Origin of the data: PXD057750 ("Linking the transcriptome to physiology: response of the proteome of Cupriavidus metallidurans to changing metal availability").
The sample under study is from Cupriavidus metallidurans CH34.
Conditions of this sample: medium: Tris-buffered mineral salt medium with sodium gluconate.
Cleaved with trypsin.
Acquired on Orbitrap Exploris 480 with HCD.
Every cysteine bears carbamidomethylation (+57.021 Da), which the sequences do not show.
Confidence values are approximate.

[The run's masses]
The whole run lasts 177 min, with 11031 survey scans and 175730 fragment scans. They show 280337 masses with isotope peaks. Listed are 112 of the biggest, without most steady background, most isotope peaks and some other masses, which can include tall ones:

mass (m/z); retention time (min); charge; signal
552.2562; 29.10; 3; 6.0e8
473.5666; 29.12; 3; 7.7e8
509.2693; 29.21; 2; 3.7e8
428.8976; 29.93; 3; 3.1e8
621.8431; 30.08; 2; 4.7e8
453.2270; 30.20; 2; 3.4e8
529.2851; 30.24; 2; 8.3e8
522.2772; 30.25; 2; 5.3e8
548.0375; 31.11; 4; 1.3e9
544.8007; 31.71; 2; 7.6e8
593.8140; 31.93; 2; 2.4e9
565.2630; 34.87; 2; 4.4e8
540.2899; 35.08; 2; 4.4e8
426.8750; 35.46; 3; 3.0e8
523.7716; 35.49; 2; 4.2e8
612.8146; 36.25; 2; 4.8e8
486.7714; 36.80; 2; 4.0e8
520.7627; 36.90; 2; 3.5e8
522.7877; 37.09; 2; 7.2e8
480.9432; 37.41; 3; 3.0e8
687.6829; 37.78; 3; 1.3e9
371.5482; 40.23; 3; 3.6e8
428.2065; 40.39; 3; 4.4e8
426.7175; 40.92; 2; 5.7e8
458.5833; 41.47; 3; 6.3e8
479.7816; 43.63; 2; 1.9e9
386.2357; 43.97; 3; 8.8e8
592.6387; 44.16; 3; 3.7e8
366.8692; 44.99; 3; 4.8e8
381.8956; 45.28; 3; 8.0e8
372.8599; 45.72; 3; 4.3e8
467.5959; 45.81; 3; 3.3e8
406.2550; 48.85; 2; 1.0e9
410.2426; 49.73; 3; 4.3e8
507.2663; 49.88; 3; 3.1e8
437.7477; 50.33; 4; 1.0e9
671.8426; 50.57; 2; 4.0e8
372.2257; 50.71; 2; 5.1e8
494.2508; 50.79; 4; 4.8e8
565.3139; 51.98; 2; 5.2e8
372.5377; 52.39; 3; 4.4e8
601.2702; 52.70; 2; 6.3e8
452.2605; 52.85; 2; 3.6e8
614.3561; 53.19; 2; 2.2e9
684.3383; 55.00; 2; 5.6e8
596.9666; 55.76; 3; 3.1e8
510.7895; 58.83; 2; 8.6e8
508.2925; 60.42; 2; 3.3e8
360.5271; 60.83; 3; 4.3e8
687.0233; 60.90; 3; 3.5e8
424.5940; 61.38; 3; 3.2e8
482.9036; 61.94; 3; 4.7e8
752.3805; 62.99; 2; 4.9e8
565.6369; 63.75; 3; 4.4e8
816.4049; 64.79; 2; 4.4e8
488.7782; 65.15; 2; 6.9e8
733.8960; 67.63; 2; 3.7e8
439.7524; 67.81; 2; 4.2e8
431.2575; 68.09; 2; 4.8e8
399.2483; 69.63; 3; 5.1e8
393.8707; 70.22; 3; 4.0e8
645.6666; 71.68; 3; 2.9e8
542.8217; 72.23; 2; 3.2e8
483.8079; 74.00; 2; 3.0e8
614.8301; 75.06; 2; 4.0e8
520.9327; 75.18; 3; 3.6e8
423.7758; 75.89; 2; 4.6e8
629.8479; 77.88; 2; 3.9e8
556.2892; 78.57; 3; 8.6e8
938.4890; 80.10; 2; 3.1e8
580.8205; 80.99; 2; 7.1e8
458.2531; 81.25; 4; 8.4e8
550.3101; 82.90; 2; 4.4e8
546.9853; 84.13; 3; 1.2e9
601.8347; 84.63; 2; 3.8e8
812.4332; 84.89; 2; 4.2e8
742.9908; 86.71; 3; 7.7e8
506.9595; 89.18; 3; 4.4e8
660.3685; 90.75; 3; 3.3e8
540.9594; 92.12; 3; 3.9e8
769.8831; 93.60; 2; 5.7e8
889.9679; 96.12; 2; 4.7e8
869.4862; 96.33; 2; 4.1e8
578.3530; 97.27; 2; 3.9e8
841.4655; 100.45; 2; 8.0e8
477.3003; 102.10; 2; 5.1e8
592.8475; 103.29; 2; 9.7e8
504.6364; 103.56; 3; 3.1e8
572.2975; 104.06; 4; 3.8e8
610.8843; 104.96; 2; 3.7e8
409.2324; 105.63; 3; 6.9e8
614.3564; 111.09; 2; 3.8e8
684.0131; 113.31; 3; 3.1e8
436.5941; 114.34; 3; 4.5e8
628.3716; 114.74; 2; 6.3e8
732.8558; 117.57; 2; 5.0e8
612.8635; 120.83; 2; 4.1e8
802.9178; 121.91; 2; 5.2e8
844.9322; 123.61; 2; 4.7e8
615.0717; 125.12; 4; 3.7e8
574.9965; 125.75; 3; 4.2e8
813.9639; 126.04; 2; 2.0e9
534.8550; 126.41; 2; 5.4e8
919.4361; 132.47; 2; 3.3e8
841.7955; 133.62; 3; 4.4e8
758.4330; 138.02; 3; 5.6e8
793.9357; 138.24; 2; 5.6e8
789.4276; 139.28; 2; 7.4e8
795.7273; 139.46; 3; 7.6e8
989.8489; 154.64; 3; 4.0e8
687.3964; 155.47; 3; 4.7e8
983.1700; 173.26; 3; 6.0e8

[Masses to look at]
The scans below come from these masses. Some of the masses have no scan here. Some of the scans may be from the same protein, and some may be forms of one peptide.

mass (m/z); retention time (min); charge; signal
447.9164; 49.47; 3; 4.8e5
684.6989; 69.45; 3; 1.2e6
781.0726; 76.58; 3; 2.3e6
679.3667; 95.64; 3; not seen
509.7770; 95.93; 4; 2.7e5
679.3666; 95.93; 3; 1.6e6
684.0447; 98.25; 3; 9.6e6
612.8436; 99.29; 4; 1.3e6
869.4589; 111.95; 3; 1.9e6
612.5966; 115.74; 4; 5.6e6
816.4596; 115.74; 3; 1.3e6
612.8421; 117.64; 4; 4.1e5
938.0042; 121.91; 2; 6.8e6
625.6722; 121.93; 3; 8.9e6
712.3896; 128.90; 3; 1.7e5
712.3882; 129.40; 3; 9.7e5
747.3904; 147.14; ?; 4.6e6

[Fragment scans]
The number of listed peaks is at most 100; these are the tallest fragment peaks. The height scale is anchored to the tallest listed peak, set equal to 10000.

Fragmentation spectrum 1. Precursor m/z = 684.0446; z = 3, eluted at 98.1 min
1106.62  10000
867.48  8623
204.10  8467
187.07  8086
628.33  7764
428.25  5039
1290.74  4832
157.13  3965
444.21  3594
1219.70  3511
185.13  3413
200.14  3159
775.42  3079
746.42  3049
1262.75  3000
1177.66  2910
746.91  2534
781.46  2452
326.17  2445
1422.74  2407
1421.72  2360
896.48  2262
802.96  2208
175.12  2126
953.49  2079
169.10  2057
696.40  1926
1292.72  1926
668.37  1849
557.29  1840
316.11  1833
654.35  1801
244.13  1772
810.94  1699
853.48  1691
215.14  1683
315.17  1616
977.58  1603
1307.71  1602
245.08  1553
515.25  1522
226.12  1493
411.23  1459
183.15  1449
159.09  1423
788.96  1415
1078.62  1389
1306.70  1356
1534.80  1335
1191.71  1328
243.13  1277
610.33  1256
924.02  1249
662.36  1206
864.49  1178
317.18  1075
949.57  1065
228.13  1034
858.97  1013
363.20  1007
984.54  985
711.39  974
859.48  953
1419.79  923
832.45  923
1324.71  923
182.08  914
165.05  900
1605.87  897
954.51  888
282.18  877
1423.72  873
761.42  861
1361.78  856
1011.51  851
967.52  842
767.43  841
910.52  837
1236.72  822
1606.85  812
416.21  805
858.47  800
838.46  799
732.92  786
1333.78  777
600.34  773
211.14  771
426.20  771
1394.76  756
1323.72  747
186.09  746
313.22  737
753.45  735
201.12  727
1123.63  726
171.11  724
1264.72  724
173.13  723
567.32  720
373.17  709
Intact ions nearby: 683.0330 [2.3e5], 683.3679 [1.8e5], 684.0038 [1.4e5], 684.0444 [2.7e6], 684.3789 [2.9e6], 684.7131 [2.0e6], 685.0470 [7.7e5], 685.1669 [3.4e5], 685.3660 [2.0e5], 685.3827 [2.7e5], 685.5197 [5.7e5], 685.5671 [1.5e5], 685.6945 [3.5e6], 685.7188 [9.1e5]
Matches:
1) IAKDEAPLDLTRPAIELAN (prob. 0.99)
From: Methionyl-tRNA formyltransferase (fmt, Q1LHE0)
Labelled peaks: 157.13 a2; 185.13 b2; 186.09 y2-H2O; 187.07 y2-NH3; 204.10 y2; 282.18 internal APL; 313.22 b3; 315.17 internal AKD; 316.11 internal DEA; 317.18 y3; 326.17 internal PLD; 363.20 b7²⁺; 373.17 internal KDE; 411.23 b4-NH3; 428.25 b4; 444.21 internal AKDE; 557.29 b5; 600.34 a6; 610.33 b6-H2O; 628.33 b6; 662.36 b12²⁺; 746.42 b14²⁺; 802.96 b15²⁺; 838.46 b8; 858.47 b16-H2O²⁺; 858.97 b16-NH3²⁺; 867.48 b16²⁺; 924.02 b17²⁺; 953.49 b9; 967.52 y9-NH3; 984.54 y9; 1306.70 b12-NH3; 1307.71 y12-H2O; 1323.72 b12; 1605.87 y15-NH3

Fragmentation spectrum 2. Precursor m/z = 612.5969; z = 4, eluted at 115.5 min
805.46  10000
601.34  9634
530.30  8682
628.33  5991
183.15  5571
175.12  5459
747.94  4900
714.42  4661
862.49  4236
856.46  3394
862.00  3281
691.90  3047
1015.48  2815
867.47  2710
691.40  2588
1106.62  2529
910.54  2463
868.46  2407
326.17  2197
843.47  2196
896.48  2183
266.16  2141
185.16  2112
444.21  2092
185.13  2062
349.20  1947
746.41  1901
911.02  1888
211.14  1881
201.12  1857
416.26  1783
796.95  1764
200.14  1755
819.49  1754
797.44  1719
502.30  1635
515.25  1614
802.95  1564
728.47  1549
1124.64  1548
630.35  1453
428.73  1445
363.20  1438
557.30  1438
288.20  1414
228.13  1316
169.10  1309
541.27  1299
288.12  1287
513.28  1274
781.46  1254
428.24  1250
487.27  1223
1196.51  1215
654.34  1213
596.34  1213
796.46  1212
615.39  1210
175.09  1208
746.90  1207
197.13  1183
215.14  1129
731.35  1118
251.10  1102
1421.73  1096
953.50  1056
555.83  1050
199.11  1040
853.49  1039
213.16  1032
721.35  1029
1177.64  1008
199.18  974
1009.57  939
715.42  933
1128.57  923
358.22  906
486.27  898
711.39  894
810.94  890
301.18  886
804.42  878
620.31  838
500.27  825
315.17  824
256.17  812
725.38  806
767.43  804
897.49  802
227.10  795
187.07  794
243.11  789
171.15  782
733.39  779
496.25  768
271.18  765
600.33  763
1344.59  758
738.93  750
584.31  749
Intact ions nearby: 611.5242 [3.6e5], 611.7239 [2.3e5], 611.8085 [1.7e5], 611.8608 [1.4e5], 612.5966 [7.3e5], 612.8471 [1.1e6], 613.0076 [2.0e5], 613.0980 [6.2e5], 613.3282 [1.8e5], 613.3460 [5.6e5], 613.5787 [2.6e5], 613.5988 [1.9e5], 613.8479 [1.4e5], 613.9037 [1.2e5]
Against scan 1, the neutral mass is about 397.25 Da heavier. Shared peaks include that scan's b4, b5, b6, b7²⁺, b9, b14²⁺, b15²⁺ and b16²⁺. Moved by the same mass: scan 1's y2 to 601.34 (y5 here), y3 to 714.42 (y6 here).
Matches:
1) IAKDEAPLDLTRPAIELANQIR (prob. 0.99)
From: Methionyl-tRNA formyltransferase (fmt, Q1LHE0)
Labelled peaks: 169.10 internal AP; 175.12 y1; 183.15 internal PL-CO; 185.13 b2; 197.13 internal LT-H2O; 200.14 internal AK; 211.14 internal PL; 215.14 internal LT; 243.11 internal NQ; 271.18 y2-NH3; 288.20 y2; 301.18 y5²⁺; 326.17 internal PLD; 349.20 y6-NH3²⁺; 363.20 b7²⁺; 416.26 y3; 428.24 b4; 444.21 internal AKDE; 486.27 internal DLTR; 513.28 y4-NH3; 530.30 y4; 557.30 b5; 584.31 b11²⁺; 600.33 a6; 601.34 y5; 628.33 b6; 691.40 y12²⁺; 691.90 y12²⁺ M+1; 714.42 y6; 725.38 b7; 738.93 y13-H2O²⁺; 746.41 b14²⁺; 747.94 y13²⁺; 796.46 y14-H2O²⁺; 796.95 y14-NH3²⁺; 802.95 b15²⁺; 805.46 y14²⁺; 843.47 y7; 853.49 y15-NH3²⁺; 862.00 y15²⁺; 867.47 b16²⁺; 910.54 y16²⁺; 953.50 b9; 1009.57 y9-H2O; 1106.62 y10-H2O; 1124.64 y10

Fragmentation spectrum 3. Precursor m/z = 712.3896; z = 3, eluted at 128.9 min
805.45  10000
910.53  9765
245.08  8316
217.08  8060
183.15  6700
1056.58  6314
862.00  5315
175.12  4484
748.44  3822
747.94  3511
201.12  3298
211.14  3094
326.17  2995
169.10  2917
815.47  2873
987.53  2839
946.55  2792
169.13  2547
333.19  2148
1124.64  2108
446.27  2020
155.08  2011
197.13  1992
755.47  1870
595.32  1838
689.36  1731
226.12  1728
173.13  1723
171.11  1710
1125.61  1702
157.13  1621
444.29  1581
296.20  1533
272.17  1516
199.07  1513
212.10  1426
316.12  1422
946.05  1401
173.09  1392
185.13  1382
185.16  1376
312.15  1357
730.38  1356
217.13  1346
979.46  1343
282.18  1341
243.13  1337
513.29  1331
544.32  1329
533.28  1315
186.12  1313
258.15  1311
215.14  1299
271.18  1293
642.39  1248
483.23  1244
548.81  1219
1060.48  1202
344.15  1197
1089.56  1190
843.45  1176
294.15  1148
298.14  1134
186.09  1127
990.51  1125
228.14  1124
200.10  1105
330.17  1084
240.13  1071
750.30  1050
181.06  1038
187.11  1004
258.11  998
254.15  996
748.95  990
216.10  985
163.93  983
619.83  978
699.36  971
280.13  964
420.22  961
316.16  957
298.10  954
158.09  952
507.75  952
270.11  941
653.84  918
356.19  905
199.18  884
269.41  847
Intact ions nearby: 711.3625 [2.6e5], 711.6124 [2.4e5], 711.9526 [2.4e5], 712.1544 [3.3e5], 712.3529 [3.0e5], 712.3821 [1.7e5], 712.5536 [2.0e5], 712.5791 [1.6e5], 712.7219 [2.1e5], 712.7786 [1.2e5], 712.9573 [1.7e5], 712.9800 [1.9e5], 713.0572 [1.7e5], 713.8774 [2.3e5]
Against scan 2, this peptide measures about 312.21 Da lighter. Shared peaks include that scan's y1, y7, y10, y13²⁺, y14²⁺, y15²⁺ and y16²⁺. Moved by the same mass: scan 2's b6 to 316.12 (b3 here).
Matches:
1) DEAPLDLTRPAIELANQIR (prob. 0.90)
From: Methionyl-tRNA formyltransferase (fmt, Q1LHE0)
Labelled peaks: 158.09 y1-NH3; 175.12 y1; 217.08 a2; 245.08 b2; 271.18 y2-NH3; 280.13 internal EAP-H2O; 282.18 internal APL; 298.10 b3-H2O; 298.14 internal EAP; 312.15 internal DLT-H2O; 316.12 b3; 326.17 internal PLD; 330.17 internal DLT; 747.94 y13²⁺; 748.44 y13²⁺ M+1; 805.45 y14²⁺; 843.45 y7; 862.00 y15²⁺; 910.53 y16²⁺; 946.05 y17²⁺; 946.55 y17²⁺ M+1; 1124.64 y10

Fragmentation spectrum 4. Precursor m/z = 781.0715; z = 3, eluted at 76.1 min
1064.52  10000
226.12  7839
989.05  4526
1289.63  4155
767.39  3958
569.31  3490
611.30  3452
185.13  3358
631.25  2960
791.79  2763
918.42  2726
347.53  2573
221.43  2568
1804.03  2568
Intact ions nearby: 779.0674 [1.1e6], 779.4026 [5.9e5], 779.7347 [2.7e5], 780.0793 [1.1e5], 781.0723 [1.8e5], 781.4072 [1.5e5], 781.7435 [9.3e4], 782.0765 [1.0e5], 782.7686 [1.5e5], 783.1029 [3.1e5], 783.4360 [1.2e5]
Matches:
1) QLAAGQPLTATPQPEAGVTYAEK (prob. 0.60)
From: Methionyl-tRNA formyltransferase (fmt, Q1LHE0), if the peptide is right
Labelled peaks: 226.12 internal QP; 569.31 b6; 611.30 y5; 767.39 y7; 1064.52 y10; 1289.63 y12

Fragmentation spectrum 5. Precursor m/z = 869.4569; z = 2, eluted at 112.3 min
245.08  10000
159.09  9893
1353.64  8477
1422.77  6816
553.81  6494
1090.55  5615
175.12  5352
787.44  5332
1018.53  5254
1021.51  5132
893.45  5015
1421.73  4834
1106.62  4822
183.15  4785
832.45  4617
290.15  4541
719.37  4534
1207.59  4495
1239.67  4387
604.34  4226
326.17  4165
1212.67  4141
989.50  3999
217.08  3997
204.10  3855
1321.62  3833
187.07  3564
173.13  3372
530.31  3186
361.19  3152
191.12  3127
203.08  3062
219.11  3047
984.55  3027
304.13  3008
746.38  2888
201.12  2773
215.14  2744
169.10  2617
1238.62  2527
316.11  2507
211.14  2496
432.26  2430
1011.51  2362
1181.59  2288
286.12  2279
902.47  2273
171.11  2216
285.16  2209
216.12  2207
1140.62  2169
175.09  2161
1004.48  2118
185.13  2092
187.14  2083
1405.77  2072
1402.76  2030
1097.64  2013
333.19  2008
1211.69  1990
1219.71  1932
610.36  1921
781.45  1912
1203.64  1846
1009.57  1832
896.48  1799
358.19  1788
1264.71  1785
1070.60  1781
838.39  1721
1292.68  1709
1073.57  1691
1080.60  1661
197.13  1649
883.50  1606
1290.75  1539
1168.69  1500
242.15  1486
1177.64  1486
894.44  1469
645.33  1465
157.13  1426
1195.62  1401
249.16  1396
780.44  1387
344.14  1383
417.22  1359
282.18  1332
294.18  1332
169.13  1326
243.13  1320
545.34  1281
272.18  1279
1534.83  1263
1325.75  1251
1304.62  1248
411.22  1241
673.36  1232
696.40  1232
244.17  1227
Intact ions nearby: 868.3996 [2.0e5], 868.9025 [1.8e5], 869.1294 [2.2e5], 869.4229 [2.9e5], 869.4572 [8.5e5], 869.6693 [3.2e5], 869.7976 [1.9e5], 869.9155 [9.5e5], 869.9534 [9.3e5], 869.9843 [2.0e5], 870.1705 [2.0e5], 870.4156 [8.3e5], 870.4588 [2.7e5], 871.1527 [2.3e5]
Compared with scan 1, the neutral mass is about 312.21 Da lighter. Shared peaks include that scan's y2 and y9. Moved by the same mass: scan 1's b5 to 245.08 (b2 here), b6 to 316.11 (b3 here), b12 to 1011.51 (b9 here).
Matches:
1) DEAPLDLTRPAIELAN (prob. 0.99)
From: Methionyl-tRNA formyltransferase (fmt, Q1LHE0)
Labelled peaks: 187.07 y2-NH3; 204.10 y2; 217.08 a2; 245.08 b2; 282.18 internal APL; 316.11 b3; 326.17 internal PLD; 411.22 internal EAPL; 883.50 y8; 984.55 y9; 1011.51 b9; 1080.60 y10-NH3; 1090.55 b10-H2O; 1097.64 y10; 1195.62 y11-NH3; 1212.67 y11; 1292.68 b12; 1325.75 y12; 1405.77 y13-NH3; 1421.73 b13; 1422.77 y13; 1534.83 b14

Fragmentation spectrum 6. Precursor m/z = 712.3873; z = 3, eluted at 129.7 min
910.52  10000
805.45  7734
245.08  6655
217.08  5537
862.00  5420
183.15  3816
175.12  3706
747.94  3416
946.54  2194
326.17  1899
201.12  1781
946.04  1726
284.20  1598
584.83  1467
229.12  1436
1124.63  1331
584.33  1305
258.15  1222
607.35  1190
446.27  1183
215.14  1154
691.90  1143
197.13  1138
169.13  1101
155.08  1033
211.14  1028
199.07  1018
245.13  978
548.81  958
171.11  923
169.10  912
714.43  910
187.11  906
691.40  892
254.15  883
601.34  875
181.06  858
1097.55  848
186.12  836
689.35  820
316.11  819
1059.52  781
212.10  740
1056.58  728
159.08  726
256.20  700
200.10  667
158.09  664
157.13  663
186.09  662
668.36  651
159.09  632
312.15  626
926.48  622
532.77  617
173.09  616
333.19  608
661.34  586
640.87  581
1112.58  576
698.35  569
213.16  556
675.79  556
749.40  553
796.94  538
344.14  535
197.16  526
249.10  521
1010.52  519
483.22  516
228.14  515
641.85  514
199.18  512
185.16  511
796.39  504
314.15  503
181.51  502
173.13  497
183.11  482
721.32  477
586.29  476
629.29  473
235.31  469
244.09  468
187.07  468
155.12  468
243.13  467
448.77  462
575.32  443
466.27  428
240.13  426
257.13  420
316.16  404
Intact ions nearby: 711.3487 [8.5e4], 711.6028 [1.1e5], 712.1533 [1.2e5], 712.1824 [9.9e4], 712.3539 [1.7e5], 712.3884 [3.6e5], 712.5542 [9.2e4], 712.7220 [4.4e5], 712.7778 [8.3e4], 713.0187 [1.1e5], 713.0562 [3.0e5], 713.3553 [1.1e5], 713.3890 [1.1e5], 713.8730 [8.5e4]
Same precursor as scan 3. Shared peaks include scan 3's b3, y1, y10, y13²⁺, y14²⁺, y15²⁺, y16²⁺ and y17²⁺.
Matches:
1) DEAPLDLTRPAIELANQIR (prob. 0.99)
From: Methionyl-tRNA formyltransferase (fmt, Q1LHE0)
Labelled peaks: 158.09 y1-NH3; 169.10 internal AP; 175.12 y1; 183.15 internal PL-CO; 186.09 internal AN; 197.13 internal LT-H2O; 201.12 internal LD-CO; 211.14 internal PL; 215.14 internal LT; 217.08 a2; 229.12 internal LD; 243.13 internal IE; 245.08 b2; 316.11 b3; 326.17 internal PLD; 601.34 y5; 607.35 y16³⁺; 640.87 y11²⁺; 691.40 y12²⁺; 691.90 y12²⁺ M+1; 714.43 y6; 747.94 y13²⁺; 796.94 y14-NH3²⁺; 805.45 y14²⁺; 862.00 y15²⁺; 910.52 y16²⁺; 946.04 y17²⁺; 946.54 y17²⁺ M+1; 1124.63 y10

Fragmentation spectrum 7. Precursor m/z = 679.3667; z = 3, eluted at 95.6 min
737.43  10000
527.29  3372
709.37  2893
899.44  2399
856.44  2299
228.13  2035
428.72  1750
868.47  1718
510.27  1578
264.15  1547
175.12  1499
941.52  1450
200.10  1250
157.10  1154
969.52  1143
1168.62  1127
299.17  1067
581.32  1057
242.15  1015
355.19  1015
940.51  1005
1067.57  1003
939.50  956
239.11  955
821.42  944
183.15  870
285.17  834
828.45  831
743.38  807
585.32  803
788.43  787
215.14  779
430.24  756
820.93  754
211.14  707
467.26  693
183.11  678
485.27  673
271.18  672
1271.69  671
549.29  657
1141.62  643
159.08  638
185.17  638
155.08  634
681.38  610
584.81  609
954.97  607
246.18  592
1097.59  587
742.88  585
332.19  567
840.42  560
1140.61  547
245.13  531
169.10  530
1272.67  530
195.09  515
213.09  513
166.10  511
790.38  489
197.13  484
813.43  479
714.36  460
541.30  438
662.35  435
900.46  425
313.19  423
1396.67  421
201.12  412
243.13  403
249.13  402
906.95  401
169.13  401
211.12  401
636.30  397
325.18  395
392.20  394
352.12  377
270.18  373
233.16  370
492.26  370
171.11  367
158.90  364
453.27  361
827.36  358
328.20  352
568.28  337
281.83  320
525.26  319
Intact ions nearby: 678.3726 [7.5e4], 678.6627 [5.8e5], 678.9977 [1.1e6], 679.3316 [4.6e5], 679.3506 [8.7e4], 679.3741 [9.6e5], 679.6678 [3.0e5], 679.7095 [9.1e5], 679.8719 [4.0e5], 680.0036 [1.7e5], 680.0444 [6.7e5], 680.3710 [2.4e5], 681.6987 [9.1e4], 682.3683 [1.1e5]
Matches:
1) RQPAQQFLQAMPLPPGTR (prob. 0.99)
From: Methionyl-tRNA formyltransferase (fmt, Q1LHE0)
Labelled peaks: 155.08 internal PG; 159.08 internal GT; 169.10 internal PA; 175.12 y1; 183.15 internal PL-CO; 200.10 internal AQ; 211.14 internal PL; 242.15 internal LQ; 264.15 y5²⁺; 285.17 b2; 313.19 internal LQA; 355.19 b6²⁺; 428.72 b7²⁺; 430.24 y4; 485.27 b8²⁺; 510.27 y5-NH3; 527.29 y5; 549.29 b9²⁺; 581.32 b5; 584.81 b10²⁺; 681.38 a6; 709.37 b6; 737.43 y7; 828.45 a7; 856.44 b7; 868.47 y8; 939.50 y9; 940.51 y17²⁺; 969.52 b8; 1067.57 y10; 1097.59 b9; 1168.62 b10

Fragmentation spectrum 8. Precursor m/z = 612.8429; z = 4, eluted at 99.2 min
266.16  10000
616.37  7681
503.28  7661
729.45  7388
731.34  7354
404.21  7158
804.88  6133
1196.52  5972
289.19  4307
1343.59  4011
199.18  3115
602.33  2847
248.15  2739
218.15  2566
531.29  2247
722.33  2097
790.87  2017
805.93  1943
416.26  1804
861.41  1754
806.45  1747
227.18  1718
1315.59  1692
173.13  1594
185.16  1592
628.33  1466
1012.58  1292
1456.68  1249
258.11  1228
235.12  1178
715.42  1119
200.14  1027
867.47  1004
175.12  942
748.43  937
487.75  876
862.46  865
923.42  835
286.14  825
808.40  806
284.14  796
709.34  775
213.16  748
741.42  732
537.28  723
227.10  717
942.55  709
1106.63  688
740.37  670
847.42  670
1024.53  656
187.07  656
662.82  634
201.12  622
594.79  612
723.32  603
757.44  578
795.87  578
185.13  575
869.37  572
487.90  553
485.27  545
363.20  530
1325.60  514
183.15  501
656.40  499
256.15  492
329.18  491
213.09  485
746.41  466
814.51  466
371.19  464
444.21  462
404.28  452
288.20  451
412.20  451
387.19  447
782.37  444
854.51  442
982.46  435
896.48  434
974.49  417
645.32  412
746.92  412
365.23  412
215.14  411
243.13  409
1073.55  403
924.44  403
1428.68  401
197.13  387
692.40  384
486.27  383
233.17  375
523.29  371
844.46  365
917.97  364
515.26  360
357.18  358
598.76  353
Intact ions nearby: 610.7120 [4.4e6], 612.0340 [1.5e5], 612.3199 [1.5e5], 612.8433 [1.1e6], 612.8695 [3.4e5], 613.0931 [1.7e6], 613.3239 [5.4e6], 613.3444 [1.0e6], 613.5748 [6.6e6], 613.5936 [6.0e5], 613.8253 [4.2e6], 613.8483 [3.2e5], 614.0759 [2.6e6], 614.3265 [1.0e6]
Relative to scan 2, the neutral mass is about 0.98 Da heavier. Recurring here: scan 2's b2, b6, b7²⁺, b14²⁺, b16²⁺, y1, y2 and y3. Shifted by that mass, divided by the ion's charge: that scan's y4 to 531.29, y5 to 602.33, y6 to 715.42, y7 to 844.46, y13²⁺ to 748.43.
Matches:
1) IAKDEAPLDLTRPAIELAN[Deamidated]QIR (prob. 0.90)
From: Methionyl-tRNA formyltransferase (fmt, Q1LHE0)
Labelled peaks: 175.12 y1; 185.13 b2; 288.20 y2; 363.20 b7²⁺; 416.26 y3; 531.29 y4; 602.33 y5; 628.33 b6; 715.42 y6; 746.41 b14²⁺; 748.43 y13²⁺; 844.46 y7; 867.47 b16²⁺

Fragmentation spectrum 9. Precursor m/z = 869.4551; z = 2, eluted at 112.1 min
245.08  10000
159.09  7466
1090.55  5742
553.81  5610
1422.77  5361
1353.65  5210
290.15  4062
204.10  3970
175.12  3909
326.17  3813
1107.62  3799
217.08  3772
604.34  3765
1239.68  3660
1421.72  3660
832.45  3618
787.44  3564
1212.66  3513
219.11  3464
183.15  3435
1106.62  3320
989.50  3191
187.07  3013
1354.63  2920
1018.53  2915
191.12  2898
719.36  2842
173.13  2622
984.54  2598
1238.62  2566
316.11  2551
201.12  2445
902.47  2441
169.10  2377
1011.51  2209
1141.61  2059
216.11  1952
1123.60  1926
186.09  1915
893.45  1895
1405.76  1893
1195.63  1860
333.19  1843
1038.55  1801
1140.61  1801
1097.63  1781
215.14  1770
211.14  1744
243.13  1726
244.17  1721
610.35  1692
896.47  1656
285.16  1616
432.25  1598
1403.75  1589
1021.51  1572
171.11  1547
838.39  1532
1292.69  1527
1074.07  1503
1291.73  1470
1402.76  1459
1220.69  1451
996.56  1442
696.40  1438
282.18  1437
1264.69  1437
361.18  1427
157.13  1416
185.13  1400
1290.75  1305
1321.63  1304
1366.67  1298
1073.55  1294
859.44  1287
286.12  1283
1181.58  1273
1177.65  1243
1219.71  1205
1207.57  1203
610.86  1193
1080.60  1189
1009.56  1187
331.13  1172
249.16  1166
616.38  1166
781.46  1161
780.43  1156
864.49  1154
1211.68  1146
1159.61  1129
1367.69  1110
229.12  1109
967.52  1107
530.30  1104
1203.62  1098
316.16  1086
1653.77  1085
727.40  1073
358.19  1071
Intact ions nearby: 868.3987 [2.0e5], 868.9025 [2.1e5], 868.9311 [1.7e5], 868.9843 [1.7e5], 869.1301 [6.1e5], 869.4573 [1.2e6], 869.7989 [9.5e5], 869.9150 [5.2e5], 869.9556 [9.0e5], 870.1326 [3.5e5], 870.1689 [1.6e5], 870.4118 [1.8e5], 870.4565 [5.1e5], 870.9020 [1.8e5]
Same precursor as scan 5 and at about the same time. Shared peaks include scan 5's b9, b12, b13, y2, y9, y10, y11 and y13.
Matches:
1) DEAPLDLTRPAIELAN (prob. 0.99)
From: Methionyl-tRNA formyltransferase (fmt, Q1LHE0)
Labelled peaks: 186.09 y2-H2O; 187.07 y2-NH3; 204.10 y2; 217.08 a2; 245.08 b2; 282.18 internal APL; 316.11 b3; 696.40 internal PLDLTR; 727.40 y7; 967.52 y9-NH3; 984.54 y9; 1011.51 b9; 1080.60 y10-NH3; 1090.55 b10-H2O; 1097.63 y10; 1195.63 y11-NH3; 1212.66 y11; 1264.69 a12; 1292.69 b12; 1405.76 y13-NH3; 1421.72 b13; 1422.77 y13

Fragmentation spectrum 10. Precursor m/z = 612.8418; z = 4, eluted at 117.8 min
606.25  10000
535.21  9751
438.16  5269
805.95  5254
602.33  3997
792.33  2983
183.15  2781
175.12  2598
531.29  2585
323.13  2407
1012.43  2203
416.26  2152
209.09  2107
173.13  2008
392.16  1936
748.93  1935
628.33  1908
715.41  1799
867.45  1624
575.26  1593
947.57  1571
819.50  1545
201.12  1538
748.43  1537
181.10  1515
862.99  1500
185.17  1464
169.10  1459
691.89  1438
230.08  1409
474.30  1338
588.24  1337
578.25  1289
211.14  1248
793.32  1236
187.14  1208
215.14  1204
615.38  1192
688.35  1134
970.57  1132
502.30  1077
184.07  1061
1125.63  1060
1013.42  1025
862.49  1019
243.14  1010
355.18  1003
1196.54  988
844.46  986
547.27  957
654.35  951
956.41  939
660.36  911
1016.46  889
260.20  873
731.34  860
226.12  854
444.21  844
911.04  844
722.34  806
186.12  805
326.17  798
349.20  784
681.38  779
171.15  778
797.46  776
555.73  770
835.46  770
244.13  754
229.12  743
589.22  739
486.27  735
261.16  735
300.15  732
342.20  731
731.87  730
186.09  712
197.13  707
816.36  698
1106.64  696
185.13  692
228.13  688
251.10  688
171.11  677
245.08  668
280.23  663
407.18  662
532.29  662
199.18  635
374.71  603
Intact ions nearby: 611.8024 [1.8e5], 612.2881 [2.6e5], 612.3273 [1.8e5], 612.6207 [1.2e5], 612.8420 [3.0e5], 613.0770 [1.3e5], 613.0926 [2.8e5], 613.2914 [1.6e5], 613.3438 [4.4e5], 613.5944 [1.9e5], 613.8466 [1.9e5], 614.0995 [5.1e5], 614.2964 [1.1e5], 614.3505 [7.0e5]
The same precursor as scan 8, but 19 min later. The peaks in common include scan 8's b2, b6, y1, y3, y5, y6, y7 and y13²⁺.
Matches:
1) IAKDEAPLDLTRPAIELAN[Deamidated]QIR (prob. 0.98)
From: Methionyl-tRNA formyltransferase (fmt, Q1LHE0)
Labelled peaks: 175.12 y1; 185.13 b2; 326.17 internal PLD; 342.20 internal LDL; 416.26 y3; 444.21 internal AKDE; 486.27 internal DLTR; 602.33 y5; 628.33 b6; 691.89 y12²⁺; 715.41 y6; 748.43 y13²⁺; 748.93 y13²⁺ M+1; 805.95 y14²⁺; 844.46 y7; 862.49 y15²⁺; 862.99 y15²⁺ M+1; 1125.63 y10

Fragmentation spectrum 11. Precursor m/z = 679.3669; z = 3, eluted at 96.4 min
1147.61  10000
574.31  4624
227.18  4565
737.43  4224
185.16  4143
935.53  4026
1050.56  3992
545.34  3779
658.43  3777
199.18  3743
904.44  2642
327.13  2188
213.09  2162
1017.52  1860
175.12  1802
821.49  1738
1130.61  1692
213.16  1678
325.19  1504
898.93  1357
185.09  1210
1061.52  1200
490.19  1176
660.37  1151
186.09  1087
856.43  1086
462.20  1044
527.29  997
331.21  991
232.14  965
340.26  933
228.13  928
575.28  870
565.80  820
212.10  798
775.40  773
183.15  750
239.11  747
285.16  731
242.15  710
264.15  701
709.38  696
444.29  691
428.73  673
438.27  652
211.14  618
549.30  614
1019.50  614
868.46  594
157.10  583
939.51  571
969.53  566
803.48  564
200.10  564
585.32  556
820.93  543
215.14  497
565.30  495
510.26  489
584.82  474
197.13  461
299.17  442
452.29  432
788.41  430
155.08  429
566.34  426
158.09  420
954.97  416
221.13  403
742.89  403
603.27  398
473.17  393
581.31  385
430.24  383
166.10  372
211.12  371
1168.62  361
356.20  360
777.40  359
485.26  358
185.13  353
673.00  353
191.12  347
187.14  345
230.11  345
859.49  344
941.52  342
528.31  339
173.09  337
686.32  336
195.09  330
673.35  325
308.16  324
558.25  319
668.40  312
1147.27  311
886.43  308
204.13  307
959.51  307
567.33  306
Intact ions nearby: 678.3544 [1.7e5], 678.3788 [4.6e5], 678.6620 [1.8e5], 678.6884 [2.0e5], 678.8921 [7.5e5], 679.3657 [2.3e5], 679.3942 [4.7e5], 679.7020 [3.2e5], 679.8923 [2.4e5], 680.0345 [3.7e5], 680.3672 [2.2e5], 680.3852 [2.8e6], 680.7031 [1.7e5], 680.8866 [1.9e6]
The same precursor as scan 7. Recurring here: scan 7's b10²⁺, y1, y4, y5, y5²⁺, y7, y8 and y9.
Matches:
1) RQPAQQFLQAMPLPPGTR (prob. 0.99)
From: Methionyl-tRNA formyltransferase (fmt, Q1LHE0)
Labelled peaks: 158.09 y1-NH3; 175.12 y1; 264.15 y5²⁺; 428.73 b7²⁺; 430.24 y4; 485.26 b8²⁺; 510.26 y5-NH3; 527.29 y5; 549.30 b9²⁺; 581.31 b5; 584.82 b10²⁺; 585.32 b10²⁺ M+1; 709.38 b6; 737.43 y7; 856.43 b7; 868.46 y8; 939.51 y9; 969.53 b8; 1050.56 y10-NH3; 1168.62 b10
Probable co-eluting peptide: ILLIEDEATLAR, charge 2, m/z 678.89; its peaks: 227.18 b2; 340.26 b3; 660.37 y6; 775.40 y7; 904.44 y8; 1017.52 y9; 1130.61 y10

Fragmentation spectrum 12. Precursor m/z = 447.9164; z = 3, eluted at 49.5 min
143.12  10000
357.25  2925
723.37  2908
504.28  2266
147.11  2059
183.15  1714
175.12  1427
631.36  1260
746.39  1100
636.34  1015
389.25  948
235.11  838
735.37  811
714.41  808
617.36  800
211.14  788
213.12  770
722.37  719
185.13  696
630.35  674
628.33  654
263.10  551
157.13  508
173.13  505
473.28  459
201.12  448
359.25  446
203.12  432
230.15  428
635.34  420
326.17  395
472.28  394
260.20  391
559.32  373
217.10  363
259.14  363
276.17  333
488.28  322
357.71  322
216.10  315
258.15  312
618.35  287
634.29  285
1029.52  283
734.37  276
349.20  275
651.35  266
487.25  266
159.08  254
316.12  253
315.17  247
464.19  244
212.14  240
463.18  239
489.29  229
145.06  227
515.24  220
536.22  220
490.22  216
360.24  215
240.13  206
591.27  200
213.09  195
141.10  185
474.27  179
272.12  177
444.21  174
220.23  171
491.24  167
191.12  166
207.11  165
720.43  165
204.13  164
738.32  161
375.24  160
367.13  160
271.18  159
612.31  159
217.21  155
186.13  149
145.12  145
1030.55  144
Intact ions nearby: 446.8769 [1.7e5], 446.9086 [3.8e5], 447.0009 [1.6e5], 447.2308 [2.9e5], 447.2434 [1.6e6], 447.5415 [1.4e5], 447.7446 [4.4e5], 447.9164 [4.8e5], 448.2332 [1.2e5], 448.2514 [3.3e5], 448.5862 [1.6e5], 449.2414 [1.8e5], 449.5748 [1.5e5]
Against scan 2, this peptide measures about 1105.63 Da lighter. Shared peaks include scan 2's b2, b6 and y1. Shifted by that mass, divided by the ion's charge: that scan's y16²⁺ to 357.71 (y6²⁺ here).
Matches:
1) IAKDEAPLDLTR (prob. 0.99)
From: Methionyl-tRNA formyltransferase (fmt, Q1LHE0)
Labelled peaks: 157.13 a2; 175.12 y1; 185.13 b2; 259.14 y2-NH3; 276.17 y2; 349.20 y6-NH3²⁺; 357.71 y6²⁺; 389.25 y3; 487.25 y4-NH3; 504.28 y4; 617.36 y5; 628.33 b6; 714.41 y6; 1029.52 y9

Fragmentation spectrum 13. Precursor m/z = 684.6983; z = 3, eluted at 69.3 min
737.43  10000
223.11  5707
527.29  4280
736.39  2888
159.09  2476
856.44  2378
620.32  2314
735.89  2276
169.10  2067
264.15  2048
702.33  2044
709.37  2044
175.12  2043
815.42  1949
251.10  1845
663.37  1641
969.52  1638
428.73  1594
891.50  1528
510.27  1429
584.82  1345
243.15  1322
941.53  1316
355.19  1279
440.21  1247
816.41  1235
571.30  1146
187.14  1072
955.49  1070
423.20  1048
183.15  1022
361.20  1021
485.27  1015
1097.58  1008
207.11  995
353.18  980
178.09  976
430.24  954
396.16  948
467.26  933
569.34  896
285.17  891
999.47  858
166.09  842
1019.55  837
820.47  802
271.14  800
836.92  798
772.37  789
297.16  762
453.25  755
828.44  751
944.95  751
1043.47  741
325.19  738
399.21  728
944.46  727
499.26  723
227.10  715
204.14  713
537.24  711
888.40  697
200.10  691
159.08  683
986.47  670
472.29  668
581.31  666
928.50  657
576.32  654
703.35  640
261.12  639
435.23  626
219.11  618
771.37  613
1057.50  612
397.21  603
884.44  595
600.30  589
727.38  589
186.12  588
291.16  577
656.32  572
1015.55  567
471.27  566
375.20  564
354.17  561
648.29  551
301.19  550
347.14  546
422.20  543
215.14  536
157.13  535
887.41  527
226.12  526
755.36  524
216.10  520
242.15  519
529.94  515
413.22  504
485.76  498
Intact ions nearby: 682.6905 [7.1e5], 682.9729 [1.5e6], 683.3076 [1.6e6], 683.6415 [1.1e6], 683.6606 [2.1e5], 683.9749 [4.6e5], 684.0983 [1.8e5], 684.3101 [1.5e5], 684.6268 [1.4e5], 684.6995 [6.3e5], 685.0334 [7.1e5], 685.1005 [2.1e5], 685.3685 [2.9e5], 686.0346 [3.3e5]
Compared with scan 11, the neutral mass is about 15.99 Da heavier. Shared peaks include that scan's b8, b8²⁺, b10²⁺, y1, y4, y5, y5²⁺ and y7.
Matches:
1) RQPAQQFLQAM[Oxidation]PLPPGTR (prob. 0.99)
From: Methionyl-tRNA formyltransferase (fmt, Q1LHE0)
Labelled peaks: 175.12 y1; 207.11 y4-NH3²⁺; 264.15 y5²⁺; 285.17 b2; 291.16 b5²⁺; 297.16 internal QPA; 347.14 internal QAM[Oxidation]; 353.18 internal PPGT; 355.19 b6²⁺; 413.22 y4-NH3; 428.73 b7²⁺; 430.24 y4; 453.25 b4; 485.27 b8²⁺; 510.27 y5-NH3; 527.29 y5; 581.31 b5; 584.82 b10²⁺; 663.37 parent-CH4SO³⁺; 709.37 b6; 727.38 y13-H2O²⁺; 736.39 y13²⁺; 737.43 y7; 828.44 a7; 856.44 b7; 891.50 y9-CH4SO; 941.53 a8; 969.52 b8; 1097.58 b9

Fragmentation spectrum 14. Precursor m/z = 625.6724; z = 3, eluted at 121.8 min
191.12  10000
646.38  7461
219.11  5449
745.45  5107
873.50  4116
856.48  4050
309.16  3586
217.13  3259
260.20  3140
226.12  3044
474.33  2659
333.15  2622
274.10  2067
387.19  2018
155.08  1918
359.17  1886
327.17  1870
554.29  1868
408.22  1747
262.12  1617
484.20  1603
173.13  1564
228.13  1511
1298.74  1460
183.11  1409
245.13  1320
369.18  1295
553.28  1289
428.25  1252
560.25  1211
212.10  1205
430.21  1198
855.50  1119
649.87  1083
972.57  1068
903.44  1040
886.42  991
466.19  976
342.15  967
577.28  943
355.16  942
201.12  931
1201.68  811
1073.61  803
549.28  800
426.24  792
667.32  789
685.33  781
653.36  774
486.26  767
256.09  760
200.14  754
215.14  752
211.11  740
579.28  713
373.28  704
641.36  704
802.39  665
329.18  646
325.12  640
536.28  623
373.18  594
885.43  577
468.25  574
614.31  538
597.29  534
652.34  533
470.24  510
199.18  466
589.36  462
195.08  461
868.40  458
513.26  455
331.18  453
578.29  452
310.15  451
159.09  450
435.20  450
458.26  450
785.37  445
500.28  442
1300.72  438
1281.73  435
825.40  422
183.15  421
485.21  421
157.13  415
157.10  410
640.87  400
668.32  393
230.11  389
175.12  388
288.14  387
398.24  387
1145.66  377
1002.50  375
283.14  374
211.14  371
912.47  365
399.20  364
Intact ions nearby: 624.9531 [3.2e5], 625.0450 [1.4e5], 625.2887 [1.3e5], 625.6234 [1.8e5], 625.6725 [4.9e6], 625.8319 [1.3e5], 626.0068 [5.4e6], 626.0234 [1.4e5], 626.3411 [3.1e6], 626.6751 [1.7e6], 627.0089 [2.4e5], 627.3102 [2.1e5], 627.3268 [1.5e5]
Matches:
1) AFNPFPGATVQVGDTIIK (prob. 0.99)
From: Methionyl-tRNA formyltransferase (fmt, Q1LHE0)
Labelled peaks: 155.08 internal PG; 157.10 internal VG; 173.13 internal TV-CO; 183.11 internal TV-H2O; 191.12 a2; 200.14 internal VQ-CO; 201.12 internal TV; 212.10 internal NP; 215.14 internal TI; 217.13 internal PF-CO; 219.11 b2; 226.12 internal PGA; 228.13 internal VQ; 230.11 internal GAT; 245.13 internal PF; 256.09 internal GDT-H2O; 260.20 y2; 262.12 internal FN; 274.10 internal GDT; 327.17 internal PGAT; 329.18 internal TVQ; 333.15 b3; 359.17 internal FNP; 373.28 y3; 387.19 internal GDTI; 399.20 internal PFPG; 426.24 internal PGATV; 428.25 y8-H2O²⁺; 430.21 b4; 470.24 internal PFPGA; 474.33 y4; 549.28 a5; 554.29 internal PGATVQ; 560.25 b5-NH3; 577.28 b5; 589.36 y5; 640.87 y13-H2O²⁺; 641.36 y13-NH3²⁺; 646.38 y6; 649.87 y13²⁺; 745.45 y7; 802.39 b8; 855.50 y8-H2O; 856.48 y8-NH3; 873.50 y8; 885.43 b9-H2O; 903.44 b9; 972.57 y9; 1002.50 b10; 1073.61 y10; 1201.68 y12; 1298.74 y13

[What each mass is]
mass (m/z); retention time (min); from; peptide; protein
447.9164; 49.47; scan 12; IAKDEAPLDLTR; fmt
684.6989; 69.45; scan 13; RQPAQQFLQAM[Oxidation]PLPPGTR; fmt
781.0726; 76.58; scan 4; QLAAGQPLTATPQPEAGVTYAEK (uncertain); fmt, if the peptide is right
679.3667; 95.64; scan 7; RQPAQQFLQAMPLPPGTR; fmt
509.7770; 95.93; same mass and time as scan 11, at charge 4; RQPAQQFLQAMPLPPGTR; fmt
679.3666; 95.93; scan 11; RQPAQQFLQAMPLPPGTR; fmt
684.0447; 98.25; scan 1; IAKDEAPLDLTRPAIELAN; fmt
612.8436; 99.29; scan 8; IAKDEAPLDLTRPAIELAN[Deamidated]QIR; fmt
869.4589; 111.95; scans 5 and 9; DEAPLDLTRPAIELAN; fmt
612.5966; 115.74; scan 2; IAKDEAPLDLTRPAIELANQIR; fmt
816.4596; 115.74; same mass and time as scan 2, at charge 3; IAKDEAPLDLTRPAIELANQIR; fmt
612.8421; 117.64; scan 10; IAKDEAPLDLTRPAIELAN[Deamidated]QIR; fmt
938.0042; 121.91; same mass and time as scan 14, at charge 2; AFNPFPGATVQVGDTIIK; fmt
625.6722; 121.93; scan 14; AFNPFPGATVQVGDTIIK; fmt
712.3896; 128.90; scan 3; DEAPLDLTRPAIELANQIR; fmt
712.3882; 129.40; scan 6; DEAPLDLTRPAIELANQIR; fmt
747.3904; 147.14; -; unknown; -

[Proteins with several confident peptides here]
- Scans 1, 2, 3, 5, 6, 7, 8, 9, 10, 11, 12, 13 and 14: 7 peptides of Methionyl-tRNA formyltransferase (fmt, Q1LHE0). These scans cover residues 232-271 and 321-338 of its 344 residues. Scan 4 may belong here too.